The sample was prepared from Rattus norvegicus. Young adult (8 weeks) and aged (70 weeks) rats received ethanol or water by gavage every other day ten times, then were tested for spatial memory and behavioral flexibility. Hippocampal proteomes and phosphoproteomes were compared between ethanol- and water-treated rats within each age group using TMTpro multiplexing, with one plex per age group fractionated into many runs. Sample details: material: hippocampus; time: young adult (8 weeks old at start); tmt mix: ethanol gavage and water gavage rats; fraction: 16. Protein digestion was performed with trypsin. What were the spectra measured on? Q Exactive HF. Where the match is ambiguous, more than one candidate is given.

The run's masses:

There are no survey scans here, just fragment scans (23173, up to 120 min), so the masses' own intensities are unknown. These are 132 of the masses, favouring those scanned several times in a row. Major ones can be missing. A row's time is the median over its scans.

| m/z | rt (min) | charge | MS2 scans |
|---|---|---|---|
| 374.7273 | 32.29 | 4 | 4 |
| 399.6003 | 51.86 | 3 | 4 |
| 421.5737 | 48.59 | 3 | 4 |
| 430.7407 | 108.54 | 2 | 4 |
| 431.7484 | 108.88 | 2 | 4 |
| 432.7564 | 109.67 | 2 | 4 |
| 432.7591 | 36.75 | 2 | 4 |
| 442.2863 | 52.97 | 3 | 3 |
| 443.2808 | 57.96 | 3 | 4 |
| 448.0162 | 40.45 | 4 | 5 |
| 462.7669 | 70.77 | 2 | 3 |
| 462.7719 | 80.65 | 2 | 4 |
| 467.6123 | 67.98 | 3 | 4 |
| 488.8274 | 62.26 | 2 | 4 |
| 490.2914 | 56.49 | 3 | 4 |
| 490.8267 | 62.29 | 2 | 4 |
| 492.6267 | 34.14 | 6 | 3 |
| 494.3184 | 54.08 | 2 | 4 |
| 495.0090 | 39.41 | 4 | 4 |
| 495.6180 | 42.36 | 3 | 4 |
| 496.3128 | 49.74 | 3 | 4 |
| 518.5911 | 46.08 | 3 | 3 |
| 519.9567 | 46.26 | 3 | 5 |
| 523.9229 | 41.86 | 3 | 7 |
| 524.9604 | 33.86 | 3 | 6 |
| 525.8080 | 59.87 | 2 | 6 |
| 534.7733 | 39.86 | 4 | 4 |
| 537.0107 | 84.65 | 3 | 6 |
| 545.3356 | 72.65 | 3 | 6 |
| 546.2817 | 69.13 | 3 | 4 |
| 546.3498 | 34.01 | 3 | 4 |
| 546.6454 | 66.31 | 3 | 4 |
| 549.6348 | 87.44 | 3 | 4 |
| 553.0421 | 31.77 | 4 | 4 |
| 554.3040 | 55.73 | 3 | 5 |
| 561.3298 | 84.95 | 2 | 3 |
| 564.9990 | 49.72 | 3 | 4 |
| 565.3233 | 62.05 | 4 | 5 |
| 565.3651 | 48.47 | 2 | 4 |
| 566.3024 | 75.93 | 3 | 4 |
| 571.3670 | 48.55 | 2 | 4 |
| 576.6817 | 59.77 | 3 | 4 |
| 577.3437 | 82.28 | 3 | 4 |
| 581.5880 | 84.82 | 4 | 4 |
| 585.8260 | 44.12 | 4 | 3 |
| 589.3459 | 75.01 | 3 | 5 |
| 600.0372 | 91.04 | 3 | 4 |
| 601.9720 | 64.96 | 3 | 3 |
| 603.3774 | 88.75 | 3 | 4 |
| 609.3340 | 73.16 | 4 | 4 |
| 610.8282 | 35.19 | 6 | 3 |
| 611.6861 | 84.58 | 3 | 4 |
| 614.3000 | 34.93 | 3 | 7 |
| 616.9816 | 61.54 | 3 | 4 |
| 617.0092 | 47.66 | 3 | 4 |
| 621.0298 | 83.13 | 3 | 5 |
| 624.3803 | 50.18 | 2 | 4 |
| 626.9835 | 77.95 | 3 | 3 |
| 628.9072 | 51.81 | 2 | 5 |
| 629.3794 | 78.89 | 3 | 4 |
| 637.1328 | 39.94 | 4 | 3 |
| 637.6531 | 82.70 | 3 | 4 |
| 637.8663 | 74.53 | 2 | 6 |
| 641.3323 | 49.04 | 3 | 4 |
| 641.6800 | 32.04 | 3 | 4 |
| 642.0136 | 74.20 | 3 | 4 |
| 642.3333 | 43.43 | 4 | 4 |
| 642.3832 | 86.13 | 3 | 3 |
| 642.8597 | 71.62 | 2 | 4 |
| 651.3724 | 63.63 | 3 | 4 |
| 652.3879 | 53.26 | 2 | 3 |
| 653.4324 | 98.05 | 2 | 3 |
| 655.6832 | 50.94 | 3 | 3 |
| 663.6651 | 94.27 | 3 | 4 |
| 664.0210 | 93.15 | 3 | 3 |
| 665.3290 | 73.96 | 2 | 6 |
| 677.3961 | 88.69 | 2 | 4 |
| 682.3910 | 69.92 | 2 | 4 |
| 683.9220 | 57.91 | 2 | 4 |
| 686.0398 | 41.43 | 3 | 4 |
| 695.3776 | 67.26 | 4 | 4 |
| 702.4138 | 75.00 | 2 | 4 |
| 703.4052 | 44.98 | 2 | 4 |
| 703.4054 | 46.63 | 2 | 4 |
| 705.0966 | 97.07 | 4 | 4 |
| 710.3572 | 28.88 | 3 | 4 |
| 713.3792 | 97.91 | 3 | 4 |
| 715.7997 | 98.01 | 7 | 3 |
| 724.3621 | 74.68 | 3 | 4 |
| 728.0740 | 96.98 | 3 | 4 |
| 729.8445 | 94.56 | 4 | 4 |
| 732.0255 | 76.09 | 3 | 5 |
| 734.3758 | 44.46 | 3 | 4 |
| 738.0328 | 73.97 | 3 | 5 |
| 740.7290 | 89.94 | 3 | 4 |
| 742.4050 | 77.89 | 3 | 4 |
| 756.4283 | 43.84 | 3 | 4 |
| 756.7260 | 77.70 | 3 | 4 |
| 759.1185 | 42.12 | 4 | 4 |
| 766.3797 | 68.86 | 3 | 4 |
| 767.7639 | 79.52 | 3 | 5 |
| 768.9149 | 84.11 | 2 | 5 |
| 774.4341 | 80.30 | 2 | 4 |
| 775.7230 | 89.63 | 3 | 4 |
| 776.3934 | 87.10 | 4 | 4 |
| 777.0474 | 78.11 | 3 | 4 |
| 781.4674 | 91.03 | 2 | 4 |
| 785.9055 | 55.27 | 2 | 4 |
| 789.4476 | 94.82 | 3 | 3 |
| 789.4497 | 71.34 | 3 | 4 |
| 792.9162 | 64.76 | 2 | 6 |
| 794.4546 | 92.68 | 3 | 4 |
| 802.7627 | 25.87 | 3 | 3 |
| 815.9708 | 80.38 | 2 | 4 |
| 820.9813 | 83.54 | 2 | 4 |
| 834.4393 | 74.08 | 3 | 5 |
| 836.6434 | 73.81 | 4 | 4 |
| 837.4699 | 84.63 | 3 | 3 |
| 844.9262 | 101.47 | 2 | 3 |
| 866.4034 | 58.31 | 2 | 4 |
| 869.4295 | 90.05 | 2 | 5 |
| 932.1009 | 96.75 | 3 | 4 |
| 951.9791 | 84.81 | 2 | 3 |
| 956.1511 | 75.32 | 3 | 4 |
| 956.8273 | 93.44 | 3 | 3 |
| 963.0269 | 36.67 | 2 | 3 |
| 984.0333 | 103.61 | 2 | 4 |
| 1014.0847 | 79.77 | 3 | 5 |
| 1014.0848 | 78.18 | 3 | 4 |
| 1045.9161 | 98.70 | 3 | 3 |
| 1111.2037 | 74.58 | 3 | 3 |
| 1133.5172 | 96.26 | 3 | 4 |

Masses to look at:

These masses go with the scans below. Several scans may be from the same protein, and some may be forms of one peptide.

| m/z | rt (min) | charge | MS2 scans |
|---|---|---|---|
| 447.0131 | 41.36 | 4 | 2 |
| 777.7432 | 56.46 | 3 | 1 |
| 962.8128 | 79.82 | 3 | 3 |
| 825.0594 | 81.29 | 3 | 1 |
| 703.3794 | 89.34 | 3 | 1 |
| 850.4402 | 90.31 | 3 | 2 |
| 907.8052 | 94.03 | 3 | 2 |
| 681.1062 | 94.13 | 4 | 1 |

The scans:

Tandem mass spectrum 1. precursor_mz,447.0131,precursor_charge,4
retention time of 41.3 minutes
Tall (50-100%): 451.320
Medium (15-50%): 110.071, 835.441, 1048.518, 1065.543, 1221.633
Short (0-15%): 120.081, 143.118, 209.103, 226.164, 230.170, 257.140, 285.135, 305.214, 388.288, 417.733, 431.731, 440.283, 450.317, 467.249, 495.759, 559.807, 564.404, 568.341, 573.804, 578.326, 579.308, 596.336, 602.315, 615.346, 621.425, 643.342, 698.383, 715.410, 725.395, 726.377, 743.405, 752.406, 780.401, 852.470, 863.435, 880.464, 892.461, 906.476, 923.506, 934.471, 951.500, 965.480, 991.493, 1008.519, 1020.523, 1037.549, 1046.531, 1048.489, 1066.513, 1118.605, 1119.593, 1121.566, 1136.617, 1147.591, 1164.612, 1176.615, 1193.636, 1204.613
Interpreted peaks: 451.320 -> y1 +K[TMTpro]; 226.164 -> y1^2; 564.404 -> y2 +L; 621.425 -> y3 +G; 596.336 -> b2 +[TMTpro]-QY; 743.405 -> b3 +F; 880.464 -> b4 +H; 951.500 -> b5 +A; 1008.519 -> b6 +G; 1065.543 -> b7 +G; 1164.612 -> b8 +V; 1221.633 -> b9 +G; 578.326 -> b2-18; 579.308 -> b2-17; 725.395 -> b3-18; 726.377 -> b3-17; 863.435 -> b4-17; 431.731 -> b4-18^2; 934.471 -> b5-17; 467.249 -> b5-18^2; 991.493 -> b6-17; 495.759 -> b6-18^2; 1048.518 -> b7-17; 1147.591 -> b8-17; 573.804 -> b8-18^2; 1204.613 -> b9-17; 602.315 -> b9-18^2; 568.341 -> a2; 715.410 -> a3; 852.470 -> a4; 923.506 -> a5; 1037.549 -> a7; 1136.617 -> a8; 1193.636 -> a9; 209.103 -> int HA; 257.140 -> int FH-28; 285.135 -> int FH; 110.071 -> imm. H; 120.081 -> imm. F; 305.214 -> tag ion
Ranked matches:
1. [TMTpro]-QYFHAGGVGLK[TMTpro] (99%)
Source protein: Protein unc-13 homolog A (Unc13a, Q62768)

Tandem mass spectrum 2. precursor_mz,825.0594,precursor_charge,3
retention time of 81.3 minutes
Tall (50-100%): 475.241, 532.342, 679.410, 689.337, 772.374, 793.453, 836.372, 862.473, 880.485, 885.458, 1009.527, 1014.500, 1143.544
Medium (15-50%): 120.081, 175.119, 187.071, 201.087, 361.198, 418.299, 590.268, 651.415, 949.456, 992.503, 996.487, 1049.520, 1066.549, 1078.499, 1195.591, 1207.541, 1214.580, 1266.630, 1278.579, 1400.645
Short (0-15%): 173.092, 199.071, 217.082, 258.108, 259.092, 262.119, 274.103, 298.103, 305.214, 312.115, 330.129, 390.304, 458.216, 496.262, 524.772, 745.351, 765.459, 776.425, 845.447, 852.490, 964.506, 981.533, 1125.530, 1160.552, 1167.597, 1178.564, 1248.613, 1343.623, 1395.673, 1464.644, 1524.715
Interpreted peaks: 175.119 -> y1 +R; 361.198 -> y2 +W; 475.241 -> y3 +N; 590.268 -> y4 +D; 689.337 -> y5 +V; 836.372 -> y6 +M[Oxidation]; 949.456 -> y7 +L; 1078.499 -> y8 +E; 1207.541 -> y9 +E; 1278.579 -> y10 +A; 1464.644 -> y12 +GE; 418.299 -> b1 +[TMTpro]-L; 532.342 -> b2 +N; 679.410 -> b3 +F; 793.453 -> b4 +N; 880.485 -> b5 +S; 1009.527 -> b6 +E; 1066.549 -> b7 +G; 1195.591 -> b8 +E; 1266.630 -> b9 +A; 1395.673 -> b10 +E; 1524.715 -> b11 +E; 458.216 -> y3-17; 772.374 -> y6-64; 885.458 -> y7-64; 1014.500 -> y8-64; 1143.544 -> y9-64; 1214.580 -> y10-64; 1343.623 -> y11-64; 1400.645 -> y12-64; 776.425 -> b4-17; 862.473 -> b5-18; 992.503 -> b6-17; 1049.520 -> b7-17; 1178.564 -> b8-17; 1248.613 -> b9-18; 390.304 -> a1; 651.415 -> a3; 765.459 -> a4; 852.490 -> a5; 981.533 -> a6; 1167.597 -> a8; 173.092 -> int EA-28; 187.071 -> int EG; 199.071 -> int SE-18; 201.087 -> int EA; 217.082 -> int SE; 258.108 -> int GEA; 259.092 -> int EE; 262.119 -> int NF; 274.103 -> int SEG; 330.129 -> int EAE; 120.081 -> imm. F; 305.214 -> tag ion
Ranked matches:
1. [TMTpro]-LNFNSEGEAEELM[Oxidation]VDNWR (99%)
Source protein: Carbonic anhydrase 2 (Ca2, P27139)

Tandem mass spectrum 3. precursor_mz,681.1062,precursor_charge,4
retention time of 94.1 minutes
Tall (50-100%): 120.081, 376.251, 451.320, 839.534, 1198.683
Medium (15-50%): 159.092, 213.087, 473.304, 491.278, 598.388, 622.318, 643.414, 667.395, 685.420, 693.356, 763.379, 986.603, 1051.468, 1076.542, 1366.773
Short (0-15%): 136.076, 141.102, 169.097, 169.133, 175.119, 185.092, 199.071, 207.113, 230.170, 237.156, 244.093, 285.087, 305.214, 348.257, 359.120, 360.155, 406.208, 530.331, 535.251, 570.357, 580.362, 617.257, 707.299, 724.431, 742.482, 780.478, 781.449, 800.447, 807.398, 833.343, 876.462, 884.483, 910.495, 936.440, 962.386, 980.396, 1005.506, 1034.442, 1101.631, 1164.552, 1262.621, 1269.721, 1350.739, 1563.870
Interpreted peaks: 175.119 -> y1 +R; 530.331 -> y4 +LLE; 643.414 -> y5 +L; 742.482 -> y6 +V; 839.534 -> y7 +P; 986.603 -> y8 +F; 1101.631 -> y9 +D; 1198.683 -> y10 +P; 1269.721 -> y11 +A; 1366.773 -> y12 +P; 376.251 -> b1 +[TMTpro]-A; 473.304 -> b2 +P; 570.357 -> b3 +P; 724.431 -> b5 +PG; 781.449 -> b6 +G; 910.495 -> b7 +E; 348.257 -> a1; 141.102 -> int PA-28; 169.097 -> int PA; 185.092 -> int PD-28; 213.087 -> int PD; 244.093 -> int GGE; 359.120 -> int GEGD; 360.155 -> int PDF; 406.208 -> int PPPGG; 535.251 -> int PPPGGE; 120.081 -> imm. F; 305.214 -> tag ion
Ranked matches:
1. [TMTpro]-APPPGGEGDGSEPAPDFPVLLLER (99%)
Source protein: Phosphatidylinositol 3-kinase regulatory subunit beta (Pik3r2, A6KA00)

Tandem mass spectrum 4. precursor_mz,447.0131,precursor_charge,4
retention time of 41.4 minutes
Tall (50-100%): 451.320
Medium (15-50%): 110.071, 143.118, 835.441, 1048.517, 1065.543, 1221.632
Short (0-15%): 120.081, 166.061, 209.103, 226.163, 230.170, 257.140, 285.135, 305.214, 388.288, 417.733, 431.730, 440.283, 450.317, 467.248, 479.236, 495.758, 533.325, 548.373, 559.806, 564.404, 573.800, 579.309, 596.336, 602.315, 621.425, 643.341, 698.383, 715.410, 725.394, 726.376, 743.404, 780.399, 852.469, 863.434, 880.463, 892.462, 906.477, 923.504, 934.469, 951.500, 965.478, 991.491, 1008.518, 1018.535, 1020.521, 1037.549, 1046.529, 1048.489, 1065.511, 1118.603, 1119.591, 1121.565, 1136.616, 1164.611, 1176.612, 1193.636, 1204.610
Same precursor as scan 1 and at about the same time. Recurring here: that scan's b6, b7, b8, b9, y1, y1^2, y2 and y3.
Interpreted peaks: 451.320 -> y1 +K[TMTpro]; 226.163 -> y1^2; 564.404 -> y2 +L; 621.425 -> y3 +G; 596.336 -> b2 +[TMTpro]-QY; 743.404 -> b3 +F; 880.463 -> b4 +H; 951.500 -> b5 +A; 1008.518 -> b6 +G; 1065.543 -> b7 +G; 1164.611 -> b8 +V; 1221.632 -> b9 +G; 579.309 -> b2-17; 725.394 -> b3-18; 726.376 -> b3-17; 863.434 -> b4-17; 431.730 -> b4-18^2; 934.469 -> b5-17; 467.248 -> b5-18^2; 991.491 -> b6-17; 495.758 -> b6-18^2; 1048.517 -> b7-17; 573.800 -> b8-18^2; 1204.610 -> b9-17; 602.315 -> b9-18^2; 715.410 -> a3; 852.469 -> a4; 923.504 -> a5; 1037.549 -> a7; 1136.616 -> a8; 1193.636 -> a9; 209.103 -> int HA; 257.140 -> int FH-28; 285.135 -> int FH; 110.071 -> imm. H; 120.081 -> imm. F; 305.214 -> tag ion
Ranked matches:
1. [TMTpro]-QYFHAGGVGLK[TMTpro] (99%)
Source protein: Protein unc-13 homolog A (Unc13a, Q62768)

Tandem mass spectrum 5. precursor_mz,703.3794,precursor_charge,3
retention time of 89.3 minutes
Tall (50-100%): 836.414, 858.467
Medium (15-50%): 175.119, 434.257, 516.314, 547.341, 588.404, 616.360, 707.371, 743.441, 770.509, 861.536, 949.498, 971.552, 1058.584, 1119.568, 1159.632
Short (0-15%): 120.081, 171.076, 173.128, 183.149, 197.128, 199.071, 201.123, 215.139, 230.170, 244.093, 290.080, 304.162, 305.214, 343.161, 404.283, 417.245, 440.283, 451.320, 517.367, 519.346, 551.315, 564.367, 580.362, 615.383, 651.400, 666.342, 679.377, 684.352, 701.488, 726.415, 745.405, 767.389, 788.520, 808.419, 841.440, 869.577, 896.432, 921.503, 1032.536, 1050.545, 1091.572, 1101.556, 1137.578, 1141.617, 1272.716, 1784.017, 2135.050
Interpreted peaks: 175.119 -> y1 +R; 304.162 -> y2 +E; 417.245 -> y3 +L; 516.314 -> y4 +V; 615.383 -> y5 +V; 743.441 -> y6 +Q; 858.467 -> y7 +D; 971.552 -> y8 +I; 1058.584 -> y9 +S; 1159.632 -> y10 +T; 1272.716 -> y11 +L; 434.257 -> b1 +[TMTpro]-E; 547.341 -> b2 +I; 707.371 -> b3 +C[Carbamidomethyl]; 836.414 -> b4 +E; 949.498 -> b5 +L; 1050.545 -> b6 +T; 1137.578 -> b7 +S; 726.415 -> y6-17; 841.440 -> y7-17; 1141.617 -> y10-18; 1032.536 -> b6-18; 1119.568 -> b7-18; 519.346 -> a2; 679.377 -> a3; 808.419 -> a4; 921.503 -> a5; 173.128 -> int SI-28; 197.128 -> int LT-18; 201.123 -> int SI; 215.139 -> int LT; 244.093 -> int DQ; 290.080 -> int C[Carbamidomethyl]E; 343.161 -> int DQV; 305.214 -> tag ion
Ranked matches:
1. [TMTpro]-EIC[Carbamidomethyl]ELTSIDQVVLER (99%)
Source protein: Unconventional myosin-Ib (Myo1b, Q05096)

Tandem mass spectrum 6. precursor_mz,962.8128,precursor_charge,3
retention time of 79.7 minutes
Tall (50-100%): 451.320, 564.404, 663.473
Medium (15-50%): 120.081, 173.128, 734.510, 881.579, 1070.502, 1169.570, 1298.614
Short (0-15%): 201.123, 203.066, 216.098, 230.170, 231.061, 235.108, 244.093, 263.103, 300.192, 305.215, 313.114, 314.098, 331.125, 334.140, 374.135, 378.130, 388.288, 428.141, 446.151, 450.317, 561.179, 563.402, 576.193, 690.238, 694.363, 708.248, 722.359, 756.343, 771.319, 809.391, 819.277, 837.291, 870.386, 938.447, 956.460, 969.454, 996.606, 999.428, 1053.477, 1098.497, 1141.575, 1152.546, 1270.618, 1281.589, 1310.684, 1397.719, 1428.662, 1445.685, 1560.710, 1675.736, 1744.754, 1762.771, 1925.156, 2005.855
Interpreted peaks: 451.320 -> y1 +K[TMTpro]; 564.404 -> y2 +L; 663.473 -> y3 +V; 734.510 -> y4 +A; 881.579 -> y5 +F; 996.606 -> y6 +D; 201.123 -> b2 +SI; 300.192 -> b3 +V; 722.359 -> b7; 809.391 -> b8 +S; 956.460 -> b9 +F; 1070.502 -> b10 +N; 1169.570 -> b11 +V; 1298.614 -> b12 +E; 1445.685 -> b13 +F; 1560.710 -> b14 +D; 1675.736 -> b15 +D; 1762.771 -> b16 +S; 2005.855 -> b18 +QD; 938.447 -> b9-18; 1053.477 -> b10-17; 1152.546 -> b11-17; 1281.589 -> b12-17; 1428.662 -> b13-17; 1744.754 -> b16-18; 173.128 -> a2; 694.363 -> a7; 1141.575 -> a11; 1270.618 -> a12; 203.066 -> int DS; 216.098 -> int SQ; 231.061 -> int DD; 235.108 -> int SF; 244.093 -> int QD; 263.103 -> int FD; 313.114 -> int DSQ-18; 331.125 -> int DSQ; 334.140 -> int DFA; 378.130 -> int FDD; 446.151 -> int DDSQ; 120.081 -> imm. F; 305.215 -> tag ion
Ranked matches:
1. SIVNNGHSFNVEFDDSQDFAVLK[TMTpro] (99%)
Source protein: Carbonic anhydrase 2 (Ca2, P27139)

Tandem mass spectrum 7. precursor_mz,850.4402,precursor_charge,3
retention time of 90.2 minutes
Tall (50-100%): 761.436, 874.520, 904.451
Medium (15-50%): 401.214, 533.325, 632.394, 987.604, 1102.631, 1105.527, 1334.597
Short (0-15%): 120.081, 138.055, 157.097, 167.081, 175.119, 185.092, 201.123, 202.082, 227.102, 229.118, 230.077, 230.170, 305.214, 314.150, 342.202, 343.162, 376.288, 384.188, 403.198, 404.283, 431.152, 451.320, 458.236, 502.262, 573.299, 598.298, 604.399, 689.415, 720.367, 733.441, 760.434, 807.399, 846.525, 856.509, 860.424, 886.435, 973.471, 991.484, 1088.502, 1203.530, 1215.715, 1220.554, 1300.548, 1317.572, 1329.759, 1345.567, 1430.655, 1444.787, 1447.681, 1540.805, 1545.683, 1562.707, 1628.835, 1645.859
Interpreted peaks: 175.119 -> y1 +R; 401.214 -> y3 +PE; 502.262 -> y4 +T; 573.299 -> y5 +A; 720.367 -> y6 +F; 807.399 -> y7 +S; 904.451 -> y8 +P; 991.484 -> y9 +S; 1105.527 -> y10 +N; 1220.554 -> y11 +D; 1334.597 -> y12 +N; 1447.681 -> y13 +L; 1562.707 -> y14 +D; 404.283 -> b1 +[TMTpro]-V; 533.325 -> b2 +E; 632.394 -> b3 +V; 761.436 -> b4 +E; 874.520 -> b5 +I; 987.604 -> b6 +L; 1102.631 -> b7 +D; 1215.715 -> b8 +L; 1329.759 -> b9 +N; 1444.787 -> b10 +D; 1645.859 -> b12 +NS; 384.188 -> y3-17; 886.435 -> y8-18; 973.471 -> y9-18; 1088.502 -> y10-17; 1203.530 -> y11-17; 1317.572 -> y12-17; 1430.655 -> y13-17; 1545.683 -> y14-17; 856.509 -> b5-18; 1540.805 -> b11-18; 1628.835 -> b12-17; 376.288 -> a1; 604.399 -> a3; 733.441 -> a4; 846.525 -> a5; 157.097 -> int SP-28; 167.081 -> int SP-18; 185.092 -> int SP; 201.123 -> int EV-28; 202.082 -> int NS; 227.102 -> int PE; 229.118 -> int EV; 230.077 -> int ND; 342.202 -> int VEI; 343.162 -> int DLN; 403.198 -> int PSFA; 431.152 -> int NDNS; 120.081 -> imm. F; 305.214 -> tag ion
Ranked matches:
1. [TMTpro]-VEVEILDLNDNSPSFATPER (99%)
Source protein: Protocadherin gamma-C5 (Pcdhgc5, C6JUM5)

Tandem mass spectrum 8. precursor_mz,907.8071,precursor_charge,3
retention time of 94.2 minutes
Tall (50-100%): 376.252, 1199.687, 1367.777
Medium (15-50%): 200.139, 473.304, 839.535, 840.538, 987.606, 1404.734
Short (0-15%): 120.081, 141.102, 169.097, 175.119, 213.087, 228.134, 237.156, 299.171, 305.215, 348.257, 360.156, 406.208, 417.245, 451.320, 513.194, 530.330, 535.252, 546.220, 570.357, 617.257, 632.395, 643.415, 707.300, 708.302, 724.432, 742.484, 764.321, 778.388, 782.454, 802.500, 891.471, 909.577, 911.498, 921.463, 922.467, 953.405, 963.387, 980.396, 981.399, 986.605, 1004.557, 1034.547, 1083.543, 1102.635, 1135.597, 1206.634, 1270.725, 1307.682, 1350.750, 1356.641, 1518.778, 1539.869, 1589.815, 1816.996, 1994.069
The same neutral mass as scan 3, in a different charge state and at about the same time. Recurring here: scan 3's b3, b5, y1, y4, y5, y6, y7 and y8.
Interpreted peaks: 175.119 -> y1 +R; 417.245 -> y3 +LE; 530.330 -> y4 +L; 643.415 -> y5 +L; 742.484 -> y6 +V; 839.535 -> y7 +P; 986.605 -> y8 +F; 376.252 -> b1 +[TMTpro]-A; 473.304 -> b2 +P; 570.357 -> b3 +P; 724.432 -> b5 +PG; 348.257 -> a1; 360.156 -> int PDF; 406.208 -> int PPPGG; 513.194 -> int PGGEGD; 535.252 -> int PPPGGE; 120.081 -> imm. F; 305.215 -> tag ion
Ranked matches:
1. [TMTpro]-APPPGGEGDGSEPAPDFPVLLLER (90%)
Source protein: Phosphatidylinositol 3-kinase regulatory subunit beta (Pik3r2, A6KA00)

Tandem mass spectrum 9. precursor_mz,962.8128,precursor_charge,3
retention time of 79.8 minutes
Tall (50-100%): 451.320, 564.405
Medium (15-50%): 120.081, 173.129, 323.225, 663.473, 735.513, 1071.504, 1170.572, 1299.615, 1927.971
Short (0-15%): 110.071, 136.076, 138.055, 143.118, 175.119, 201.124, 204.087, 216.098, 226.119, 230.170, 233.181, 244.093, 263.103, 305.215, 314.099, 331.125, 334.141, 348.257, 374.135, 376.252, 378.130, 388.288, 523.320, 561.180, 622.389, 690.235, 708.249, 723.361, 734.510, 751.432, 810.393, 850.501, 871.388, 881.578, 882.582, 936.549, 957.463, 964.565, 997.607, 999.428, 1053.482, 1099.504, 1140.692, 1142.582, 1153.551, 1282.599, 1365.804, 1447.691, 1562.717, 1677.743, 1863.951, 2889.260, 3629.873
Same precursor as scan 6 and at about the same time. Shared peaks include that scan's b2, y1, y2, y3, y4 and y5.
Interpreted peaks: 451.320 -> y1 +K[TMTpro]; 564.405 -> y2 +L; 663.473 -> y3 +V; 734.510 -> y4 +A; 881.578 -> y5 +F; 201.124 -> b2 +SI; 1053.482 -> b10-17; 173.129 -> a2; 216.098 -> int SQ; 244.093 -> int QD; 263.103 -> int FD; 331.125 -> int DSQ; 334.141 -> int DFA; 378.130 -> int FDD; 110.071 -> imm. H; 120.081 -> imm. F; 305.215 -> tag ion
Ranked matches:
1. SIVNNGHSFNVEFDDSQDFAVLK[TMTpro] (90%)
Source protein: Carbonic anhydrase 2 (Ca2, P27139)

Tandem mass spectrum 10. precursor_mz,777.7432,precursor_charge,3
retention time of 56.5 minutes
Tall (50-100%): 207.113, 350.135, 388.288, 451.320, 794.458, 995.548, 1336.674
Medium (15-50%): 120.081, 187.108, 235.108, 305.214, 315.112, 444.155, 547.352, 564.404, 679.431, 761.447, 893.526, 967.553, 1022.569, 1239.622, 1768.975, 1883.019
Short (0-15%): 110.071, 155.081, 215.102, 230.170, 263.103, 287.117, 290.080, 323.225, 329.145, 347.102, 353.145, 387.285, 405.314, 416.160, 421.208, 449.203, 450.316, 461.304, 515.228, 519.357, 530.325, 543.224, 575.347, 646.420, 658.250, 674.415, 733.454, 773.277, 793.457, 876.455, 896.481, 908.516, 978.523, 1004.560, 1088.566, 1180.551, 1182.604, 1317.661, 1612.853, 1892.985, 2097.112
Interpreted peaks: 451.320 -> y1 +K[TMTpro]; 564.404 -> y2 +L; 679.431 -> y3 +D; 794.458 -> y4 +D; 893.526 -> y5 +V; 1022.569 -> y6 +E; 1182.604 -> y7 +C[Carbamidomethyl]; 1239.622 -> y8 +G; 1336.674 -> y9 +P; 1768.975 -> y10 +K[TMTpro]; 1883.019 -> y11 +N; 2097.112 -> y13 +DV; 235.108 -> b2 +SF; 350.135 -> b3 +D; 449.203 -> b4 +V; 995.548 -> b6 +NK[TMTpro]; 1004.560 -> y6-18; 978.523 -> b6-17; 207.113 -> a2; 421.208 -> a4; 967.553 -> a6; 155.081 -> int PG; 187.108 -> int DV-28; 215.102 -> int DV; 263.103 -> int FD; 290.080 -> int C[Carbamidomethyl]E; 315.112 -> int PGC[Carbamidomethyl]; 329.145 -> int DVN; 347.102 -> int GC[Carbamidomethyl]E; 444.155 -> int PGC[Carbamidomethyl]E; 519.357 -> int NK[TMTpro]-28; 543.224 -> int PGC[Carbamidomethyl]EV; 547.352 -> int NK[TMTpro]; 646.420 -> int VNK[TMTpro]; 658.250 -> int PGC[Carbamidomethyl]EVD; 761.447 -> int DVNK[TMTpro]; 120.081 -> imm. F; 305.214 -> tag ion
Ranked matches:
1. SFDVNK[TMTpro]PGC[Carbamidomethyl]EVDDLK[TMTpro] (99%)
Source protein: Eukaryotic translation initiation factor 2 subunit 3, X-linked (Eif2s3, P81795) (or a close relative)

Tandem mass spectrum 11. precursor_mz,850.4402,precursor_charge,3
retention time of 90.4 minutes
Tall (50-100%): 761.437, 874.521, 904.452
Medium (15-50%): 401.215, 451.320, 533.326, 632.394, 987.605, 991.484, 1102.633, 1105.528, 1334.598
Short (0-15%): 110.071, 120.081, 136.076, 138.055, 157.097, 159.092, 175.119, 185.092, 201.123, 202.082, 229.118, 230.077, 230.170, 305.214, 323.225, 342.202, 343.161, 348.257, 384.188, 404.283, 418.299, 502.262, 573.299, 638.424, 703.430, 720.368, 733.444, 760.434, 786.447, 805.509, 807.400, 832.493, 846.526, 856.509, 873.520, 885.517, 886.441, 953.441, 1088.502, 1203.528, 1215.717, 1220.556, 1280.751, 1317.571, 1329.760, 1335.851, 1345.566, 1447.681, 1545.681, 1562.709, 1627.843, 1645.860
The same precursor as scan 7 and at about the same time. The peaks in common include that scan's y7, y8, y9, y10, y11, y12, y13 and y14.
Interpreted peaks: 175.119 -> y1 +R; 401.215 -> y3 +PE; 502.262 -> y4 +T; 573.299 -> y5 +A; 720.368 -> y6 +F; 807.400 -> y7 +S; 904.452 -> y8 +P; 991.484 -> y9 +S; 1105.528 -> y10 +N; 1220.556 -> y11 +D; 1334.598 -> y12 +N; 1447.681 -> y13 +L; 1562.709 -> y14 +D; 404.283 -> b1 +[TMTpro]-V; 533.326 -> b2 +E; 632.394 -> b3 +V; 761.437 -> b4 +E; 874.521 -> b5 +I; 987.605 -> b6 +L; 1102.633 -> b7 +D; 1215.717 -> b8 +L; 1329.760 -> b9 +N; 1645.860 -> b12 +DNS; 384.188 -> y3-17; 886.441 -> y8-18; 1088.502 -> y10-17; 1203.528 -> y11-17; 1317.571 -> y12-17; 1545.681 -> y14-17; 856.509 -> b5-18; 1627.843 -> b12-18; 733.444 -> a4; 846.526 -> a5; 157.097 -> int SP-28; 185.092 -> int SP; 201.123 -> int EV-28; 202.082 -> int NS; 229.118 -> int EV; 230.077 -> int ND; 342.202 -> int VEI; 343.161 -> int DLN; 120.081 -> imm. F; 305.214 -> tag ion
Ranked matches:
1. [TMTpro]-VEVEILDLNDNSPSFATPER (99%)
Source protein: Protocadherin gamma-C5 (Pcdhgc5, C6JUM5)

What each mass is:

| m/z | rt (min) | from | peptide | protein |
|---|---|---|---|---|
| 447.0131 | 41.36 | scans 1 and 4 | [TMTpro]-QYFHAGGVGLK[TMTpro] | Unc13a |
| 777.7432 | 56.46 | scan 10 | SFDVNK[TMTpro]PGC[Carbamidomethyl]EVDDLK[TMTpro] | Eif2s3 (or a close relative) |
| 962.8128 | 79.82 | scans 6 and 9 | SIVNNGHSFNVEFDDSQDFAVLK[TMTpro] | Ca2 |
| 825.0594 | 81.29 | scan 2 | [TMTpro]-LNFNSEGEAEELM[Oxidation]VDNWR | Ca2 |
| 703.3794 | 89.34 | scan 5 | [TMTpro]-EIC[Carbamidomethyl]ELTSIDQVVLER | Myo1b |
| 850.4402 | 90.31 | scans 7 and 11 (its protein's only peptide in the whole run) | [TMTpro]-VEVEILDLNDNSPSFATPER | Pcdhgc5 (rests on one peptide) |
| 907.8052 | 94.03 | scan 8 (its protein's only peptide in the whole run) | [TMTpro]-APPPGGEGDGSEPAPDFPVLLLER | Pik3r2 (rests on one peptide) |
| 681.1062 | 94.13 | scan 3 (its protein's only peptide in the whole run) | [TMTpro]-APPPGGEGDGSEPAPDFPVLLLER | Pik3r2 (rests on one peptide) |

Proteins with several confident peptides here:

- Scans 2, 6 and 9: 2 peptides of Carbonic anhydrase 2 (Ca2, P27139). These scans cover residues 58-80 and 228-245 of its 260 residues.